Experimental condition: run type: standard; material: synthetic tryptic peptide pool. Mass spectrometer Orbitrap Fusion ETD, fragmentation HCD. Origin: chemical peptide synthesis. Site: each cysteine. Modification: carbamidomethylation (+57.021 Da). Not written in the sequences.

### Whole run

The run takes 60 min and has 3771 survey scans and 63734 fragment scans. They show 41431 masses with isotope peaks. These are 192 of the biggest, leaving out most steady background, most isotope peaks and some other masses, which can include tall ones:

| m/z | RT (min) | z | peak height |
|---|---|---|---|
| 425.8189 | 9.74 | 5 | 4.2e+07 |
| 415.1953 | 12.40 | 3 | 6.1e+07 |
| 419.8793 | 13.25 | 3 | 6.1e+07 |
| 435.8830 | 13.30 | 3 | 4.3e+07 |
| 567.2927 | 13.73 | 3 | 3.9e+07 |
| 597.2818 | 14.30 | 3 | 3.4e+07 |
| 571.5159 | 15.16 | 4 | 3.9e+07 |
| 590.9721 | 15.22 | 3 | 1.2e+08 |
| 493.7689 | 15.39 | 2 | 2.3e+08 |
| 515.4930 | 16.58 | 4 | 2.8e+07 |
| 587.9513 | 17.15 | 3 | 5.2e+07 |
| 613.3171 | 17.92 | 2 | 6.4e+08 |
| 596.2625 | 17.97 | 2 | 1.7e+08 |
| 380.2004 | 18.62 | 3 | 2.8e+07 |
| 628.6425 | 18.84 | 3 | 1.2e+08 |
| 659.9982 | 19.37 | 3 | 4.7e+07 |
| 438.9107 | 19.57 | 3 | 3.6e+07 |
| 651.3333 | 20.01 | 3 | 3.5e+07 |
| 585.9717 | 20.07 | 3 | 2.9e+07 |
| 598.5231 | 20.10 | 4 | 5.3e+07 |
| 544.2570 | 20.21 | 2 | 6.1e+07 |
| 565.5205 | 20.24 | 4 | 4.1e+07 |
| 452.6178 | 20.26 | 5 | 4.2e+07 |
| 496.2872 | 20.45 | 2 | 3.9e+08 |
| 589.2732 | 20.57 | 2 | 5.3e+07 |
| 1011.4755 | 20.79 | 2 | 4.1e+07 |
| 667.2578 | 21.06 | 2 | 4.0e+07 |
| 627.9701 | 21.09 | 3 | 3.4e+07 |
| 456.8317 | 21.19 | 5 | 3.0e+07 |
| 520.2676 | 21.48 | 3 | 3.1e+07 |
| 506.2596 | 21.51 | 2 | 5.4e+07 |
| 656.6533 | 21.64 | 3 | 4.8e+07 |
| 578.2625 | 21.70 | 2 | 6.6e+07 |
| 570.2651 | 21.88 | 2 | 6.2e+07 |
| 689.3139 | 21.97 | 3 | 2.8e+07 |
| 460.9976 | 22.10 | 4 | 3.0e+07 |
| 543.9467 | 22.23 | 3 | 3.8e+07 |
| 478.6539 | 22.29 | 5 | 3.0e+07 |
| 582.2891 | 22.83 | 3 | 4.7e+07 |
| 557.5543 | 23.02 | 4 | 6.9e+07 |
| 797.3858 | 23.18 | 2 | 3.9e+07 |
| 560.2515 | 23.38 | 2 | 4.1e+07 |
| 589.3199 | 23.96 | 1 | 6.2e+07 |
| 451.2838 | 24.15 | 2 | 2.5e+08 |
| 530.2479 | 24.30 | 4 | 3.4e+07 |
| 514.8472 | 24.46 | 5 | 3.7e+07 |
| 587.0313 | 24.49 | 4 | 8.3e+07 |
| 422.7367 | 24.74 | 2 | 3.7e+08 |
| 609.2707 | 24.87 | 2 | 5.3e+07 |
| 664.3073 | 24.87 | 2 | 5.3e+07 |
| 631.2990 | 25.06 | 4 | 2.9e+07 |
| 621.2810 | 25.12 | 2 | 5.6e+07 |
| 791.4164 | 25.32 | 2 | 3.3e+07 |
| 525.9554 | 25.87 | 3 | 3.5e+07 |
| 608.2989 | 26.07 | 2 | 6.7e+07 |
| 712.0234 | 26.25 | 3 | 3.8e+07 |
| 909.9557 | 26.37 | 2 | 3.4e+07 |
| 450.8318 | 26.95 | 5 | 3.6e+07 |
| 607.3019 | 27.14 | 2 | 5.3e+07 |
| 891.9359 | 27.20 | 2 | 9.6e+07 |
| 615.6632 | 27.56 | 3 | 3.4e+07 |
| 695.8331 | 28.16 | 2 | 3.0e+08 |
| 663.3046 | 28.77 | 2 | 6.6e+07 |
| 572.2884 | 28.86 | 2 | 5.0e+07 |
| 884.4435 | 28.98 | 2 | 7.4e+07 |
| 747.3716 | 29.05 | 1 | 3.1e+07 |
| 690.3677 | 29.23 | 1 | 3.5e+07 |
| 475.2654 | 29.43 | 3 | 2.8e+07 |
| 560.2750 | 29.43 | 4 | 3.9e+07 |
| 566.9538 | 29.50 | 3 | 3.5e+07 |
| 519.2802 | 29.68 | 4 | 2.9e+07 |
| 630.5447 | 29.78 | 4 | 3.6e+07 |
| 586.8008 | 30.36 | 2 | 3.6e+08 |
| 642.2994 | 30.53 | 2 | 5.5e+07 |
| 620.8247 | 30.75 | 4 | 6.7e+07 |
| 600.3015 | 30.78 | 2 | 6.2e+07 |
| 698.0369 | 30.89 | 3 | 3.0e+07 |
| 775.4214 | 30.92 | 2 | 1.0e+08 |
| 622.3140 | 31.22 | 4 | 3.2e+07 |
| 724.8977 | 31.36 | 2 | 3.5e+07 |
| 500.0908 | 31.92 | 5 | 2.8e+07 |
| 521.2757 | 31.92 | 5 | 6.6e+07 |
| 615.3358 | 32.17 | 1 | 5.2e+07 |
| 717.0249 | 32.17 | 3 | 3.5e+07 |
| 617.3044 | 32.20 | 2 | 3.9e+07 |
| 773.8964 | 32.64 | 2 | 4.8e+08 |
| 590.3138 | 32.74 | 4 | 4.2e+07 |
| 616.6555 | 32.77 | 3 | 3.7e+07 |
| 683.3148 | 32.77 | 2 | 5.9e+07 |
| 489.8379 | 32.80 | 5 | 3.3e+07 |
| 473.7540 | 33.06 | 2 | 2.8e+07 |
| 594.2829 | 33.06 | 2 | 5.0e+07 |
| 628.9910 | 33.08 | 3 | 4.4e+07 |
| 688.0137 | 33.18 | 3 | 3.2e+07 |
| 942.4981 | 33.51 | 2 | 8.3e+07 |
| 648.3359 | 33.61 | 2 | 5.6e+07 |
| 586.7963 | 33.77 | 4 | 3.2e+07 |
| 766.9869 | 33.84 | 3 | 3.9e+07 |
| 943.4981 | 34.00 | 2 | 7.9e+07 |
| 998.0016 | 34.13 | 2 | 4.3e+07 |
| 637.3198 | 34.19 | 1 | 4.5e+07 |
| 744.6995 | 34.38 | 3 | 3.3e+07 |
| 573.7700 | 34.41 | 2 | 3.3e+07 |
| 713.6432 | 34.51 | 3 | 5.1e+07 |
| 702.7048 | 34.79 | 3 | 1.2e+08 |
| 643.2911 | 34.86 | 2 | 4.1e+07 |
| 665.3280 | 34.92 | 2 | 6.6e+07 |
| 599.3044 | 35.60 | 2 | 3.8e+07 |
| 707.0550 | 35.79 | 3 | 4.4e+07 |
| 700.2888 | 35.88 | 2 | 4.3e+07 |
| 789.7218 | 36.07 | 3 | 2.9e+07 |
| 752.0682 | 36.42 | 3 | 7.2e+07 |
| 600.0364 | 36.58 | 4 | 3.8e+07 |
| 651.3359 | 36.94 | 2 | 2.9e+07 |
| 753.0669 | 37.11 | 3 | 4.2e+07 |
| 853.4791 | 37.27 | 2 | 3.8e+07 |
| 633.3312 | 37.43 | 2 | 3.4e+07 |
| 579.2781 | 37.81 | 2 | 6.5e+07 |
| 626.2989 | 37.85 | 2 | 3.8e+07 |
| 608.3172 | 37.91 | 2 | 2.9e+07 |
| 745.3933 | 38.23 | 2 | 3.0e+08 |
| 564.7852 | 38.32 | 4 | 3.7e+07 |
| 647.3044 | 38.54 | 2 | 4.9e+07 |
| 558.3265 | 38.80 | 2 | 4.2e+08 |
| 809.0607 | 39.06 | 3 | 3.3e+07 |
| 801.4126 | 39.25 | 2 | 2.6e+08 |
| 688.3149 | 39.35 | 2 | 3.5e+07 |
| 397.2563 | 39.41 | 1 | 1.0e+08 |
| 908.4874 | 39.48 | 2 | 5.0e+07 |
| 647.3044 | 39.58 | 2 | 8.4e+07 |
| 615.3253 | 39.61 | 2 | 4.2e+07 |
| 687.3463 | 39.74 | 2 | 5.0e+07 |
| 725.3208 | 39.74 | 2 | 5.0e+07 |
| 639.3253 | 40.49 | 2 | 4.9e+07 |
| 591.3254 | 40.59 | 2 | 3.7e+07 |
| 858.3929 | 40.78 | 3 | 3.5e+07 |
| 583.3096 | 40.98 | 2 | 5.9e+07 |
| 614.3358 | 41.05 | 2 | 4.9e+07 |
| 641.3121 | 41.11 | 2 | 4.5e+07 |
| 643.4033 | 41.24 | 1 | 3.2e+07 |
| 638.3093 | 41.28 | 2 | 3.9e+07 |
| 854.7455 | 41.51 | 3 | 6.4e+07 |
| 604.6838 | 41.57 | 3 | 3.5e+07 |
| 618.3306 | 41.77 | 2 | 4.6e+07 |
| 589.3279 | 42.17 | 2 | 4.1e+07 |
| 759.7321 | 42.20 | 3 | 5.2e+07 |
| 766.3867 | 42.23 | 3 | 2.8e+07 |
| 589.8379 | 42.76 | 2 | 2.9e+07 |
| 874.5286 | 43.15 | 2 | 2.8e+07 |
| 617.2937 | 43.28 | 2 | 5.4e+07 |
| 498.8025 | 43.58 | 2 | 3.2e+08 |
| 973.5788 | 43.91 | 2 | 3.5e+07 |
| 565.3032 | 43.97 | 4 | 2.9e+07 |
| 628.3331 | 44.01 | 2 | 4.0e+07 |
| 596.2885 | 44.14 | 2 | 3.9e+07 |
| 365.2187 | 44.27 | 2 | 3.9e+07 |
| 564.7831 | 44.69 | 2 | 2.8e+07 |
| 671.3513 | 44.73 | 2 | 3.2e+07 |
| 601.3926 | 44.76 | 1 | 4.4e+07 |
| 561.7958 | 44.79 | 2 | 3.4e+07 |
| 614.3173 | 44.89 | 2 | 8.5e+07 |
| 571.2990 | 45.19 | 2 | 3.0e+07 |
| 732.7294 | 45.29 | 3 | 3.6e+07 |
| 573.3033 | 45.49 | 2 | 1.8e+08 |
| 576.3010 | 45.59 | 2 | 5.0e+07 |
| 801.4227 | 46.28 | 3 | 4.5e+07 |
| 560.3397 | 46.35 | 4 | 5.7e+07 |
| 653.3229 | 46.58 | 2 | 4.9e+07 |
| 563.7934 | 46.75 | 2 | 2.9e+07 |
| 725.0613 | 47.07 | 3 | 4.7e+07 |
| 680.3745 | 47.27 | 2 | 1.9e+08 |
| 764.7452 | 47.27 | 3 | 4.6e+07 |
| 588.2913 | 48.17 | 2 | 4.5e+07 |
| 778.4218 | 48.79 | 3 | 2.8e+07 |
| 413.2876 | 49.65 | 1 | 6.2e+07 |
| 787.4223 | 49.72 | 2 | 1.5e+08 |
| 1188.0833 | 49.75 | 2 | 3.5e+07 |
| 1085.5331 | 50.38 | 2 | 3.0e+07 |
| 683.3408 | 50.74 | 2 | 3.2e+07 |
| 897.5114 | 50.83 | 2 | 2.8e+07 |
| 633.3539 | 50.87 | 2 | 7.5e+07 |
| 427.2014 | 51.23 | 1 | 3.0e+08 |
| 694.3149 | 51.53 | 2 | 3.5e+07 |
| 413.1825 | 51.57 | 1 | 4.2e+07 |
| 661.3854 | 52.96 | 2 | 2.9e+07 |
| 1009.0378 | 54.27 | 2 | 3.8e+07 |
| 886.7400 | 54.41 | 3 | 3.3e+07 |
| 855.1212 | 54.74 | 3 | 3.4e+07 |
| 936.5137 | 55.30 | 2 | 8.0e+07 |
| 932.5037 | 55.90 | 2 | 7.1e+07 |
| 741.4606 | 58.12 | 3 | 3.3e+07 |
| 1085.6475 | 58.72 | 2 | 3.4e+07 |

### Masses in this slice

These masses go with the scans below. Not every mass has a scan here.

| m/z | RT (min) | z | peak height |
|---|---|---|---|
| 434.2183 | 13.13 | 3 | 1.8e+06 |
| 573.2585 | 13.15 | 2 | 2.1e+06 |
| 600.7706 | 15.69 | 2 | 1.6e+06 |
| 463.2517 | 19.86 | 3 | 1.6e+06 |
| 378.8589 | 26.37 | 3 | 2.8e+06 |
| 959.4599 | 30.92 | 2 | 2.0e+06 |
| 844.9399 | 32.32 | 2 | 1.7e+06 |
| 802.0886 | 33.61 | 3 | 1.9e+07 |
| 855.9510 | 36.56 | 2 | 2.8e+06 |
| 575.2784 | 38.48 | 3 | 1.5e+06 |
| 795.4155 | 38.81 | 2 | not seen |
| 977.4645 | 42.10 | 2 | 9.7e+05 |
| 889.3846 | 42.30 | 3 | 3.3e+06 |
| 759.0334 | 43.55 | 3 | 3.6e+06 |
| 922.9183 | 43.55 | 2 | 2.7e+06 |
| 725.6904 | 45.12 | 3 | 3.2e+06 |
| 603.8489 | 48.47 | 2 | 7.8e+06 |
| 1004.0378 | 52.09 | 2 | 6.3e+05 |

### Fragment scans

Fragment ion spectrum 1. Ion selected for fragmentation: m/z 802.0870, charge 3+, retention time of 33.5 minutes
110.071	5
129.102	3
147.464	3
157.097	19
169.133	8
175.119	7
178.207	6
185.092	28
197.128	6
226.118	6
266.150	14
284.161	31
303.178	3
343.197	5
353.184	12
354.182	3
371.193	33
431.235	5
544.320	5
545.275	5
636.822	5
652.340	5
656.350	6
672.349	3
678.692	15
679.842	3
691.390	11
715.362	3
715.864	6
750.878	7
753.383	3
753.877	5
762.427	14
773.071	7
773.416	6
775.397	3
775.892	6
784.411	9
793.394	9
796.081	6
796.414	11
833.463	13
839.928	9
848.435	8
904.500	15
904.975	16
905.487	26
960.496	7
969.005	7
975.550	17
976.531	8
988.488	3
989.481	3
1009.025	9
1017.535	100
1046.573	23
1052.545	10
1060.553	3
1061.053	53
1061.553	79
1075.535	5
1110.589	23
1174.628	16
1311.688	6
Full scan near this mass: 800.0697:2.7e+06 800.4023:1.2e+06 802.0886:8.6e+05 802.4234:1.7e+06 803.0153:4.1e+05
Hits:
1) SPVSPQLQQQHQAAAAAFLQQR | near certain, 99%
Ions assigned: 110.071 imm. H, 157.097 a2+, 169.133 PV-CO internal, 175.119 y1+, 185.092 b2+, 197.128 PV internal, 226.118 PQ internal, 266.150 b3-H2O+, 284.161 b3+, 303.178 y2+, 343.197 a4+, 353.184 b4-H2O+, 354.182 b4-H2O+ iso1, 371.193 b4+, 431.235 y3+, 544.320 y4+, 656.350 y12++, 679.842 b12++, 691.390 y5+, 715.362 b13++, 750.878 b14++, 762.427 y6+, 773.071 y21+++, 773.416 y21+++ iso1, 775.892 y14-NH3++, 784.411 y14++, 796.081 p-H2O+++, 796.414 p-NH3+++, 833.463 y7+, 839.928 y15-NH3++, 848.435 y15++, 904.500 y8+, 904.975 y16++, 905.487 y16++ iso1, 960.496 y17-NH3++, 969.005 y17++, 1009.025 y18-NH3++, 1017.535 y18++, 1046.573 y10+, 1052.545 y19-NH3++, 1061.053 y19++, 1061.553 y19++ iso1, 1110.589 y20++, 1174.628 y11+, 1311.688 y12+

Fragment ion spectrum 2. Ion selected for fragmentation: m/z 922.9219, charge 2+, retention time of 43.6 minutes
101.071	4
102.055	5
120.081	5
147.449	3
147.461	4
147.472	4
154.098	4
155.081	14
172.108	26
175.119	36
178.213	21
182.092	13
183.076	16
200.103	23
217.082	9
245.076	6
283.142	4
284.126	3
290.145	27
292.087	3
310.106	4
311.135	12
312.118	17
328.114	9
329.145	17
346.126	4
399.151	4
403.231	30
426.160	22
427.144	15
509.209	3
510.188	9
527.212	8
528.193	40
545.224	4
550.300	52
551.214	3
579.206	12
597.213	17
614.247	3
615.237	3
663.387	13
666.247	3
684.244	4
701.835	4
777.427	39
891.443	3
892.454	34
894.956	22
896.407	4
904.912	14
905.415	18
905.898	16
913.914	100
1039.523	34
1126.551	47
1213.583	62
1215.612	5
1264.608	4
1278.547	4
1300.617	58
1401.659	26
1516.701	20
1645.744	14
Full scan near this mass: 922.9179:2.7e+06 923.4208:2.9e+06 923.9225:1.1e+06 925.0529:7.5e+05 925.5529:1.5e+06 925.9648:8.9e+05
Hits:
1) QAEDTSSSFDNLFIDR | near certain, 99%
Ions assigned: 101.071 a1+, 102.055 imm. E, 120.081 imm. F, 172.108 a2+, 175.119 y1+, 182.092 b2-H2O+, 183.076 b2-NH3+, 200.103 b2+, 217.082 DT internal, 245.076 ED internal, 290.145 y2+, 311.135 b3-H2O+, 312.118 b3-NH3+, 328.114 EDT-H2O internal, 329.145 b3+, 346.126 EDT internal, 403.231 y3+, 426.160 b4-H2O+, 427.144 b4-NH3+, 527.212 b5-H2O+, 528.193 b5-NH3+, 545.224 b5+, 550.300 y4+, 614.247 b6-H2O+, 663.387 y5+, 777.427 y6+, 892.454 y7+, 913.914 p-H2O++, 1039.523 y8+, 1126.551 y9+, 1213.583 y10+, 1300.617 y11+, 1401.659 y12+, 1516.701 y13+, 1645.744 y14+

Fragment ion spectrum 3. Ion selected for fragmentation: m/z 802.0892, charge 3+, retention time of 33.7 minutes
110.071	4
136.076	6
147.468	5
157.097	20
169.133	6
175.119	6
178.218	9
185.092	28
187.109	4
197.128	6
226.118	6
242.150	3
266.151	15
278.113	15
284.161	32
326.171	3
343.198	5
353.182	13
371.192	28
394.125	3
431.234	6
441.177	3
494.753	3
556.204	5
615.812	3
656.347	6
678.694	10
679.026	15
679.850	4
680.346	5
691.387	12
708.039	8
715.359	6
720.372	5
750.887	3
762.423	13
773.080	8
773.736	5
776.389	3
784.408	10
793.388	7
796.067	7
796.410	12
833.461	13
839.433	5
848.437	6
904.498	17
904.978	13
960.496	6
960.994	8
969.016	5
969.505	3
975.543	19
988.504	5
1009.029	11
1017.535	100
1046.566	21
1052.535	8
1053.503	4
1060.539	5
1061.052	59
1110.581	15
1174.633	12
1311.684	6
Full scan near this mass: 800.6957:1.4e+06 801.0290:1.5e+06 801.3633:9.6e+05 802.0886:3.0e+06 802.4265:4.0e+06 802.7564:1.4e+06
The same precursor as scan 1 and at about the same time. Shared peaks include scan 1's y14++, y15++, y16++, y17++, y18++, y19++, y20++ and y21+++.
Hits:
1) SPVSPQLQQQHQAAAAAFLQQR | near certain, 99%
Ions assigned: 110.071 imm. H, 157.097 a2+, 169.133 PV-CO internal, 175.119 y1+, 185.092 b2+, 187.109 VS internal, 197.128 PV internal, 226.118 PQ internal, 242.150 QL internal, 266.151 b3-H2O+, 284.161 b3+, 343.198 a4+, 353.182 b4-H2O+, 371.192 b4+, 431.234 y3+, 615.812 b11++, 656.347 y12++, 679.850 b12++, 680.346 b12++ iso1, 691.387 y5+, 715.359 b13++, 720.372 y13++, 750.887 b14++, 762.423 y6+, 773.080 y21+++, 784.408 y14++, 796.410 p-NH3+++, 833.461 y7+, 848.437 y15++, 904.498 y8+, 904.978 y16++, 960.496 y17-NH3++, 960.994 y17-NH3++ iso1, 969.016 y17++, 969.505 y17++ iso1, 975.543 y9+, 1009.029 y18-NH3++, 1017.535 y18++, 1046.566 y10+, 1052.535 y19-NH3++, 1061.052 y19++, 1110.581 y20++, 1174.633 y11+, 1311.684 y12+

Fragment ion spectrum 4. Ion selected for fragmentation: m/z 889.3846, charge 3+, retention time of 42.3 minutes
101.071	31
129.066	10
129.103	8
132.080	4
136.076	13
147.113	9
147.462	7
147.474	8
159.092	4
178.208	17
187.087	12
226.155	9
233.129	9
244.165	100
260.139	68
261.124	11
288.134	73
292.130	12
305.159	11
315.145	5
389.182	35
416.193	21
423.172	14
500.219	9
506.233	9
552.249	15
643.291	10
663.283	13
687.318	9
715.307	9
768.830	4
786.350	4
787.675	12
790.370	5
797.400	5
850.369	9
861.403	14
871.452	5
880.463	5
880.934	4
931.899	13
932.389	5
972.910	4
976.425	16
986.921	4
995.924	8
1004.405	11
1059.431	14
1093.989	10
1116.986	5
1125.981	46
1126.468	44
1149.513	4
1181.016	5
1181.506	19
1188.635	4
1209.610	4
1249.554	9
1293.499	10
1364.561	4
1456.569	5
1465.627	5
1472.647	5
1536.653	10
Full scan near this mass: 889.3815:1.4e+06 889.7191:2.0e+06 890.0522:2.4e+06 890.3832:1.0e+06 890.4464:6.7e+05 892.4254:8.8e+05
Hits:
1) TWQPYQYYATDCLDAFHM[Oxidation]DPK | near certain, 99%
Ions assigned: 101.071 imm. Q, 129.103 y1-H2O+, 136.076 imm. Y, 147.113 y1+, 159.092 imm. W, 226.155 y2-H2O+, 233.129 PY-CO internal, 244.165 y2+, 260.139 a2+, 261.124 PY internal, 288.134 b2+, 292.130 YQ internal, 315.145 WQ internal, 389.182 QPY internal, 416.193 b3+, 506.233 y4+, 552.249 PYQY internal, 643.291 y5+, 715.307 PYQYY internal, 768.830 y13++, 786.350 b6-H2O+, 790.370 y6+, 797.400 y7-CH4SO+, 850.369 y14++, 861.403 y7+, 931.899 y15++, 932.389 y15++ iso1, 976.425 y8+, 986.921 y16-H2O++, 995.924 y16++, 1093.989 y18-CH4SO++, 1116.986 y18-H2O++, 1125.981 y18++, 1126.468 y18++ iso1, 1181.016 y19-H2O++, 1181.506 y19-NH3++, 1249.554 y10+, 1364.561 y11+, 1465.627 y12+, 1472.647 y13-CH4SO+, 1536.653 y13+

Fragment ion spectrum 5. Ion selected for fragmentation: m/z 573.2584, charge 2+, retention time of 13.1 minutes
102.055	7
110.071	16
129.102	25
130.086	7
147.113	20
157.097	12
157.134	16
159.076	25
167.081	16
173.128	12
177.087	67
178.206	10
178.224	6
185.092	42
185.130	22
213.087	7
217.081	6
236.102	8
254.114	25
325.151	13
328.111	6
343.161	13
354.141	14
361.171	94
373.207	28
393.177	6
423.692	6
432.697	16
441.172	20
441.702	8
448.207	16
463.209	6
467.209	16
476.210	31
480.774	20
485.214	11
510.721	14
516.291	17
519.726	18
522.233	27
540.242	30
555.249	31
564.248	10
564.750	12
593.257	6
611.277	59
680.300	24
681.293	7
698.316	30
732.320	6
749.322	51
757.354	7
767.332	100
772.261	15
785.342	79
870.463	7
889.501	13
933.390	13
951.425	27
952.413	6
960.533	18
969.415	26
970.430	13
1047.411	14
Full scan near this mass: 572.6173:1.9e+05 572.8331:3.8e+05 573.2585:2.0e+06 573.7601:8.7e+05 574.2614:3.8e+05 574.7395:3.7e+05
Hits:
1) TDHSVASSPSSA | near certain, 99%
Ions assigned: 110.071 imm. H, 157.097 SP-CO internal, 159.076 y2-H2O+, 167.081 SP-H2O internal, 177.087 y2+, 185.092 SP internal, 217.081 b2+, 343.161 y4-H2O+, 354.141 b3+, 361.171 y4+, 393.177 b8++, 432.697 b9-H2O++, 441.172 b4+, 441.702 b9++, 448.207 y5+, 476.210 b10-H2O++, 485.214 b10++, 519.726 b11-H2O++, 522.233 b5-H2O+, 540.242 b5+, 564.248 p-H2O++, 564.750 p-NH3++, 611.277 b6+, 680.300 b7-H2O+, 681.293 b7-H2O+ iso1, 698.316 b7+, 757.354 a8+, 767.332 b8-H2O+, 785.342 b8+, 951.425 b10-H2O+, 952.413 b10-H2O+ iso1, 969.415 b10+, 970.430 b10+ iso1

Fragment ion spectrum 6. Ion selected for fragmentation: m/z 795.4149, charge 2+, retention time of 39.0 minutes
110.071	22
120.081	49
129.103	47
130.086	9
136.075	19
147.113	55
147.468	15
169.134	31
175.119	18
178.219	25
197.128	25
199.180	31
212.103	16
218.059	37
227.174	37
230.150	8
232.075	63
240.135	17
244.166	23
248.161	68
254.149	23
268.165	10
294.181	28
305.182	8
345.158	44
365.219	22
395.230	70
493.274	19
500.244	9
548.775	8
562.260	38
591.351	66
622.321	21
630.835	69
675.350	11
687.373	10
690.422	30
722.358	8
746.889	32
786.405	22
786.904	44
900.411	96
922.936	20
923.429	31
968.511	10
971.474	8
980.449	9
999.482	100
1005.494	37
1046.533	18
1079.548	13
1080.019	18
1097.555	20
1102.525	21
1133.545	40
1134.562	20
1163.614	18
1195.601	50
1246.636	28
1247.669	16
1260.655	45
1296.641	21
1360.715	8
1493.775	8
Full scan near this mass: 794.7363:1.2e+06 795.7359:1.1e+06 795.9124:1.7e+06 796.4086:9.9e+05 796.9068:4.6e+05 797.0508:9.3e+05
Hits:
1) PPVAQEYDVPVFTK | near certain, 99%
Ions assigned: 120.081 imm. F, 129.103 y1-H2O+, 130.086 y1-NH3+, 136.075 imm. Y, 147.113 y1+, 169.134 PV-CO internal, 197.128 PV internal, 230.150 y2-H2O+, 248.161 y2+, 268.165 PVA internal, 294.181 b3+, 365.219 b4+, 395.230 y3+, 493.274 b5+, 591.351 y5+, 622.321 b6+, 690.422 y6+, 746.889 y13++, 786.405 p-H2O++, 786.904 p-NH3++, 900.411 b8+, 968.511 y8+, 971.474 a9+, 999.482 b9+, 1079.548 y9-H2O+, 1097.555 y9+, 1195.601 b11+, 1296.641 y11+

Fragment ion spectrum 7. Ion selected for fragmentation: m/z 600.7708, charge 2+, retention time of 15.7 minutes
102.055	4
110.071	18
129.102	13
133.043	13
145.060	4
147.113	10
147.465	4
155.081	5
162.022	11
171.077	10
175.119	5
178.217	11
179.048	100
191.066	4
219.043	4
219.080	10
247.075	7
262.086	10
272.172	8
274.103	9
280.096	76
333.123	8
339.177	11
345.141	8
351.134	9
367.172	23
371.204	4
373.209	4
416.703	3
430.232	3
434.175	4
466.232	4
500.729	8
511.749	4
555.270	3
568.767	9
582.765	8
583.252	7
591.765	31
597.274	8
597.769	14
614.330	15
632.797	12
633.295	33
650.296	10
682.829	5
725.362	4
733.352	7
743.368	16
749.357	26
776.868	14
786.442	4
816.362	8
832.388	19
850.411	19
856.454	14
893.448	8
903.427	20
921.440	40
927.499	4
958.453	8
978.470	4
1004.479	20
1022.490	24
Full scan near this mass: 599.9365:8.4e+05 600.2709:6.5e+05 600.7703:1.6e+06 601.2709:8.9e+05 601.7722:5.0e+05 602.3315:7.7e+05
Hits:
1) GTAHPGEVTATC | near certain, 99%
Ions assigned: 102.055 imm. E, 110.071 imm. H, 133.043 imm. C(cam), 155.081 PG internal, 179.048 y1+, 262.086 y2-H2O+, 280.096 y2+, 333.123 y3-H2O+, 339.177 a4+, 351.134 y3+, 367.172 b4+, 373.209 VTAT internal, 416.703 b9-H2O++, 434.175 y4-H2O+, 511.749 b11++, 555.270 PGEVTA internal, 591.765 p-H2O++, 749.357 b8+, 816.362 y8-H2O+, 832.388 b9-H2O+, 850.411 b9+, 893.448 a10+, 903.427 b10-H2O+, 921.440 b10+, 1004.479 b11-H2O+, 1022.490 b11+

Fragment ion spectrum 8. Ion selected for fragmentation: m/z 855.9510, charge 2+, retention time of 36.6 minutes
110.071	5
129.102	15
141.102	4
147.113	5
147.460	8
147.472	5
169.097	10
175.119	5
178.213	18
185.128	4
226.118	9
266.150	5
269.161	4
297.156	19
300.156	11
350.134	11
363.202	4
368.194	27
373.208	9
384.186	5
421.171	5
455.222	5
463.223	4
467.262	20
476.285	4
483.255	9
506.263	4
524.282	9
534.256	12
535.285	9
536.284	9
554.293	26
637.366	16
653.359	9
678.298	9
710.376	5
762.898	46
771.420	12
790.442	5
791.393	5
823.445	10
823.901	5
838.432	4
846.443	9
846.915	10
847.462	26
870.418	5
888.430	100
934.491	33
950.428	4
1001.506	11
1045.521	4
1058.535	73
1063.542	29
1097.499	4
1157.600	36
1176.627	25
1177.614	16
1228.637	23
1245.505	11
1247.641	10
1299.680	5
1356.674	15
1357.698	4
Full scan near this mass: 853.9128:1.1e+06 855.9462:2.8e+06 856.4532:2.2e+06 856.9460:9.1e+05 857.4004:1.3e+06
Hits:
1) VSPAGAAVGIPLSEDEAK | near certain, 99%
Ions assigned: 129.102 y1-H2O+, 147.113 y1+, 169.097 b2-H2O+, 226.118 PAG internal, 266.150 b3-H2O+, 297.156 PAGA internal, 368.194 PAGAA internal, 467.262 PAGAAV internal, 483.255 b6+, 536.284 b7-H2O+, 554.293 b7+, 653.359 b8+, 678.298 y6+, 710.376 b9+, 762.898 y16++, 870.418 y8-H2O+, 888.430 y8+, 1001.506 y9+, 1058.535 y10+, 1157.600 y11+, 1228.637 y12+, 1299.680 y13+

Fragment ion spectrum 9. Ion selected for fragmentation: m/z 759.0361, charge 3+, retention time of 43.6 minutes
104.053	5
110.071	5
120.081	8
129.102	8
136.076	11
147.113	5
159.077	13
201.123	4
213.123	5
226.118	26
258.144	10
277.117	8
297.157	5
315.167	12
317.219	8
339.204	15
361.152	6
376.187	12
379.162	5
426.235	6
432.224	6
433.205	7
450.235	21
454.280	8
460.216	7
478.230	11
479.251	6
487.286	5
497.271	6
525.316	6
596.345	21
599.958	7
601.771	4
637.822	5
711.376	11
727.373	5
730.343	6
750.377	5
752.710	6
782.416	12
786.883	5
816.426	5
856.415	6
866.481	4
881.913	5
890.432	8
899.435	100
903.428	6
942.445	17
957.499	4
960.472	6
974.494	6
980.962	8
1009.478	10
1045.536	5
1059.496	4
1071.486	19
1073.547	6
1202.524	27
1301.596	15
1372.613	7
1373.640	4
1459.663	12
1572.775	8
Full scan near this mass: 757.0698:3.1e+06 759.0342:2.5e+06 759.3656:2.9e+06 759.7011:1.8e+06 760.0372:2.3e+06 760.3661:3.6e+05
Hits:
1) TGVGYPQLSAVMECADAAHGLK | near certain, 99%
Ions assigned: 104.053 imm. M, 110.071 imm. H, 129.102 y1-H2O+, 136.076 imm. Y, 147.113 y1+, 159.077 b2+, 201.123 LS internal, 226.118 PQ internal, 258.144 b3+, 297.157 b4-H2O+, 315.167 b4+, 317.219 y3+, 339.204 PQL internal, 426.235 PQLS internal, 450.235 a5+, 454.280 y4+, 460.216 b5-H2O+, 478.230 b5+, 497.271 PQLSA internal, 525.316 y5+, 596.345 y6+, 601.771 y11++, 711.376 y7+, 730.343 y14++, 782.416 y8+, 786.883 y15++, 816.426 b8+, 890.432 y17-H2O++, 899.435 y17++, 942.445 y9+, 974.494 b10+, 980.962 y18++, 1009.478 y19++, 1071.486 y10+, 1073.547 b11+, 1202.524 y11+, 1301.596 y12+, 1372.613 y13+, 1459.663 y14+, 1572.775 y15+

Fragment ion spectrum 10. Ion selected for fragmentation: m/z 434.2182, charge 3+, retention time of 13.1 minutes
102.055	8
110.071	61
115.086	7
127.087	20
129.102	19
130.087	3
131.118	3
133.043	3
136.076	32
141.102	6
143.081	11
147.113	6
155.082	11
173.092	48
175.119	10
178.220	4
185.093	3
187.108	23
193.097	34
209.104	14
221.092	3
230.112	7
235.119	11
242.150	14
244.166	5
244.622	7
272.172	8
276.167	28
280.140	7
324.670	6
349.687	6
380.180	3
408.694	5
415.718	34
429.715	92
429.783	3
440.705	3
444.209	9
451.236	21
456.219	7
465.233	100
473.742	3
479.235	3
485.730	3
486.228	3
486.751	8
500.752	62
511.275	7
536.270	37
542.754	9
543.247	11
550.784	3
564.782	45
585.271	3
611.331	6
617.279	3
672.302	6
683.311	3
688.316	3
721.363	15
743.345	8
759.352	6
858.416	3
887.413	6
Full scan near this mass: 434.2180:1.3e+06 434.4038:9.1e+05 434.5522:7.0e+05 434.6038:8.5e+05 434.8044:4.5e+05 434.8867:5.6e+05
Hits:
1) LQAHEAAHAAAGPG | near certain, 99%
Ions assigned: 102.055 imm. E, 110.071 imm. H, 115.086 AA-CO internal, 143.081 AA internal, 155.082 y2-H2O+, 173.092 y2+, 209.104 AH internal, 230.112 y3+, 242.150 b2+, 280.140 AAH internal, 429.715 b8++, 465.233 b9++, 485.730 y11-H2O++, 486.228 y11-H2O++ iso1, 500.752 b10++, 536.270 b11++, 564.782 b12++, 585.271 y13-H2O++, 721.363 b7+, 858.416 b8+

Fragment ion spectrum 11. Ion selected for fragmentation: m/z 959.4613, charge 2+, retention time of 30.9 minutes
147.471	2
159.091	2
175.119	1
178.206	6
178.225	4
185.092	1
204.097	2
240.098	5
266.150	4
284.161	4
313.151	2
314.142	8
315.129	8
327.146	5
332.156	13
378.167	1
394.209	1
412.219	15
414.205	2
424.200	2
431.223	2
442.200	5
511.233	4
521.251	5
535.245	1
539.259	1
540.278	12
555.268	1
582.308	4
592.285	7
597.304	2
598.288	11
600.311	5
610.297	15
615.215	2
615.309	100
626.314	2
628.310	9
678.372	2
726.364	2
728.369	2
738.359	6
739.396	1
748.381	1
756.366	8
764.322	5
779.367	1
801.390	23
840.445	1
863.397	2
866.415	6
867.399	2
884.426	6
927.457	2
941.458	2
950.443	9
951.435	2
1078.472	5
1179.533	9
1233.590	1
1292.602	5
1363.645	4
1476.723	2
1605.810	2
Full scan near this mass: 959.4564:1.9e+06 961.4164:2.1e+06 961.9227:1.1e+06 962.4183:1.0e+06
Hits:
1) PSQELALTQSVGGDSSADR | near certain, 99%
Ions assigned: 175.119 y1+, 185.092 b2+, 313.151 b3+, 442.200 b4+, 535.245 y5+, 555.268 b5+, 626.314 b6+, 739.396 b7+, 764.322 y8+, 840.445 b8+, 863.397 y9+, 867.399 y17++, 1078.472 y11+, 1179.533 y12+, 1292.602 y13+, 1363.645 y14+, 1476.723 y15+

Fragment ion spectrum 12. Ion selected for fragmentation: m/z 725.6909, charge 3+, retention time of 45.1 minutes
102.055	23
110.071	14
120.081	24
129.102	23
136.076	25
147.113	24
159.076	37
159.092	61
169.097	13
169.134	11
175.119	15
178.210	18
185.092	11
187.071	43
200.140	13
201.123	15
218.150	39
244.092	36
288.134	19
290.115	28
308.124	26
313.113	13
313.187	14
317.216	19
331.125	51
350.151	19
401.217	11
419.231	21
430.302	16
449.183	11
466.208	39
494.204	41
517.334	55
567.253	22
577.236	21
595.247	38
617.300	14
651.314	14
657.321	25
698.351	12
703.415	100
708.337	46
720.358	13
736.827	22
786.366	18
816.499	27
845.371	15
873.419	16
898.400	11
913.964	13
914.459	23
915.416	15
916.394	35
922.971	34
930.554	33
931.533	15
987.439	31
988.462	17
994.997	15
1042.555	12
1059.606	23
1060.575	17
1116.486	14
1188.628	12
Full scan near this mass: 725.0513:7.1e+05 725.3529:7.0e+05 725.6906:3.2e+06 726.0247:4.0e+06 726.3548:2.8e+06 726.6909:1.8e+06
Hits:
1) DAGSPSKDSAAEENLWSLVAK | near certain, 99%
Ions assigned: 102.055 imm. E, 129.102 y1-H2O+, 147.113 y1+, 159.076 a2+, 159.092 imm. W, 185.092 SP internal, 187.071 b2+, 200.140 y2-H2O+, 201.123 y2-NH3+, 218.150 y2+, 244.092 b3+, 313.113 b4-H2O+, 313.187 PSK internal, 317.216 y3+, 331.125 b4+, 430.302 y4+, 517.334 y5+, 703.415 y6+, 736.827 b15++, 816.499 y7+, 845.371 b9+, 898.400 b10-H2O+, 913.964 y17-H2O++, 914.459 y17-NH3++, 916.394 b10+, 922.971 y17++, 930.554 y8+, 987.439 b11+, 994.997 y19++, 1042.555 y9-NH3+, 1116.486 b12+, 1188.628 y10+

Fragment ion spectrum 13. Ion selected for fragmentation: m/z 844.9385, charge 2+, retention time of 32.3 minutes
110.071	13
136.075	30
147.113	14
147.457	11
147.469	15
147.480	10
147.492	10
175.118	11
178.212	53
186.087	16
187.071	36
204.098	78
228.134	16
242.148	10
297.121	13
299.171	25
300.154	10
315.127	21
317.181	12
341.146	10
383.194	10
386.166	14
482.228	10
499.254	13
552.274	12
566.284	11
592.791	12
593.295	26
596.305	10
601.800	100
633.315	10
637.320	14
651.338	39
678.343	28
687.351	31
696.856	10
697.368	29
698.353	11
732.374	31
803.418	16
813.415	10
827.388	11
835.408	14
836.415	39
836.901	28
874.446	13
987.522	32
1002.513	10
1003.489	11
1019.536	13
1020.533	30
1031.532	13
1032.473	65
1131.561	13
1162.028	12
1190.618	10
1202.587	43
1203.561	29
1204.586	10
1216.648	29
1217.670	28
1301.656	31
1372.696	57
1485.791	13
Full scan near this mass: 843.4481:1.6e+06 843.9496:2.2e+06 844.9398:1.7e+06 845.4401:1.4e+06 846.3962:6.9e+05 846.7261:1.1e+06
Hits:
1) EANALAAGHPAQAVAINA | near certain, 99%
Ions assigned: 110.071 imm. H, 186.087 y2-H2O+, 187.071 y2-NH3+, 204.098 y2+, 228.134 IN internal, 242.148 AVA internal, 297.121 b3-H2O+, 299.171 y3-H2O+, 300.154 y3-NH3+, 315.127 b3+, 317.181 y3+, 386.166 b4+, 482.228 b5-NH3+, 499.254 b5+, 552.274 b6-H2O+, 566.284 b12++, 592.791 b13-H2O++, 593.295 b13-NH3++, 601.800 b13++, 651.338 b14++, 678.343 b15-NH3++, 698.353 b8+, 835.408 b9+, 836.415 p-NH3++, 1003.489 b11+, 1031.532 y11-NH3+, 1131.561 b12+, 1190.618 y13+, 1202.587 b13+, 1301.656 b14+, 1372.696 b15+, 1485.791 b16+

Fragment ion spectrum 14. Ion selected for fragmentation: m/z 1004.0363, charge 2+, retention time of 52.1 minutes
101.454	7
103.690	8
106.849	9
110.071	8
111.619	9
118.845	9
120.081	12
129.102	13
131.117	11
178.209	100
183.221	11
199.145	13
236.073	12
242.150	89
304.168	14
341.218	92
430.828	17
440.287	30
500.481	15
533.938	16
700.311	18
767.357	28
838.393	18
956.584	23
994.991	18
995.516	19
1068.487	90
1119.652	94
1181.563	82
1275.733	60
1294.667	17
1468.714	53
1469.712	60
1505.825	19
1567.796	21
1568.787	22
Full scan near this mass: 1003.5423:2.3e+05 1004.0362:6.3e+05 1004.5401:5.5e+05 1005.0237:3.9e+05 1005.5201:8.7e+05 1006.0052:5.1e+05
Hits:
1) LQVVVSSLLTEAGFESAEK | near certain, 99%
Ions assigned: 120.081 imm. F, 129.102 y1-H2O+, 199.145 VV internal, 242.150 b2+, 341.218 b3+, 440.287 b4+, 767.357 y7+, 838.393 y8+, 995.516 p-NH3++, 1068.487 y10+, 1181.563 y11+, 1468.714 y14+, 1469.712 y14+ iso1, 1567.796 y15+, 1568.787 y15+ iso1

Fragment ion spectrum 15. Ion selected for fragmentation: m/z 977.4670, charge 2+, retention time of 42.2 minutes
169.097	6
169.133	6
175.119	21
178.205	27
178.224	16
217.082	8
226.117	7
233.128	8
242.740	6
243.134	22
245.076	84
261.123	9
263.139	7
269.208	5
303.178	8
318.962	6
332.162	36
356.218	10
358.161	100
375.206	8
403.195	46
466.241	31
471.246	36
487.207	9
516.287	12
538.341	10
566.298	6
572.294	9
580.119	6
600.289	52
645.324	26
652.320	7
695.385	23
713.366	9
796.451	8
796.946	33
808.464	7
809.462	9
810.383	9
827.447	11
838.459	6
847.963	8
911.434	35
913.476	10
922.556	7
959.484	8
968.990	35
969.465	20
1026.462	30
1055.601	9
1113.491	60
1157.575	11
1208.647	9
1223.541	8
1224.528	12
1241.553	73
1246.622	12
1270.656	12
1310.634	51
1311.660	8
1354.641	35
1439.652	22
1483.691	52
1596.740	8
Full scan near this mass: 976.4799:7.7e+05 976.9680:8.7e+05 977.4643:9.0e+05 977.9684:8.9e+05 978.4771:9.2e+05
Hits:
1) DELIEIQSDTGTWYQR | near certain, 99%
Ions assigned: 175.119 y1+, 217.082 a2+, 243.134 EL internal, 245.076 b2+, 303.178 y2+, 356.218 ELI internal, 358.161 b3+, 466.241 y3+, 471.246 b4+, 572.294 a5+, 600.289 b5+, 652.320 y4+, 713.366 b6+, 810.383 y6+, 911.434 y7+, 1026.462 y8+, 1113.491 y9+, 1223.541 y10-H2O+, 1224.528 y10-NH3+, 1241.553 y10+, 1354.641 y11+, 1483.691 y12+, 1596.740 y13+

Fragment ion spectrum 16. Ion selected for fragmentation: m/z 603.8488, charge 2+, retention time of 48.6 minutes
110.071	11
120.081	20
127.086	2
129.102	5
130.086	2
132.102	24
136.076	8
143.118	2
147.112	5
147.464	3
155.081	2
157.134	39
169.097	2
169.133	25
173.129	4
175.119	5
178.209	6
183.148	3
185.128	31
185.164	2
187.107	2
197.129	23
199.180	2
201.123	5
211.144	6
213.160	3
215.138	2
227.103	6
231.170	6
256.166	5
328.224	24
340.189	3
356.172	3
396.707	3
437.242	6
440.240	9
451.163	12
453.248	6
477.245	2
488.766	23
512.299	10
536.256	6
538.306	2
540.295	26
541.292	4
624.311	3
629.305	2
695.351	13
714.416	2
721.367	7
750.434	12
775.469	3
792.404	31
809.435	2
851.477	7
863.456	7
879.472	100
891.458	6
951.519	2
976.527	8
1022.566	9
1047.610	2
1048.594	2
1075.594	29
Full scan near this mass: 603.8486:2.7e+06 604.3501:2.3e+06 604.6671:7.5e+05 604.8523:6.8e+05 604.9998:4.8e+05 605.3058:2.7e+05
Hits:
1) ALAFHPIEPVL | near certain, 99%
Ions assigned: 110.071 imm. H, 120.081 imm. F, 132.102 y1+, 157.134 a2+, 169.133 PV-CO internal, 183.148 PI-CO internal, 185.128 b2+, 197.129 PV internal, 211.144 PI internal, 213.160 y2-H2O+, 227.103 EP internal, 231.170 y2+, 256.166 b3+, 328.224 y3+, 340.189 PIE internal, 356.172 AFH internal, 437.242 PIEP internal, 440.240 b8++, 477.245 HPIE internal, 488.766 b9++, 512.299 a5+, 538.306 b10++, 540.295 b5+, 541.292 b5+ iso1, 750.434 b7+, 851.477 a8+, 879.472 b8+, 976.527 b9+, 1022.566 y9+, 1047.610 a10+, 1075.594 b10+

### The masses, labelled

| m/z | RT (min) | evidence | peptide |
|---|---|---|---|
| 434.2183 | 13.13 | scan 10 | LQAHEAAHAAAGPG |
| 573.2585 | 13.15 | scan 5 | TDHSVASSPSSA |
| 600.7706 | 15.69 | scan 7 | GTAHPGEVTATC |
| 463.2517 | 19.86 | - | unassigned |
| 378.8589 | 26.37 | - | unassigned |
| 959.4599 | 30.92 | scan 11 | PSQELALTQSVGGDSSADR |
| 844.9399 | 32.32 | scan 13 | EANALAAGHPAQAVAINA |
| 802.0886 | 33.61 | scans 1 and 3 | SPVSPQLQQQHQAAAAAFLQQR |
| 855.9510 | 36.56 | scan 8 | VSPAGAAVGIPLSEDEAK |
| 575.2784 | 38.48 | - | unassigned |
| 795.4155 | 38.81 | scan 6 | PPVAQEYDVPVFTK |
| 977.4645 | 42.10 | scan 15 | DELIEIQSDTGTWYQR |
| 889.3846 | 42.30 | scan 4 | TWQPYQYYATDCLDAFHM[Oxidation]DPK |
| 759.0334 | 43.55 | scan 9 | TGVGYPQLSAVMECADAAHGLK |
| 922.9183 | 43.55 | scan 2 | QAEDTSSSFDNLFIDR |
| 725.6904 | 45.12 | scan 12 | DAGSPSKDSAAEENLWSLVAK |
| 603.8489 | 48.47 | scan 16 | ALAFHPIEPVL |
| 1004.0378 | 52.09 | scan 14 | LQVVVSSLLTEAGFESAEK |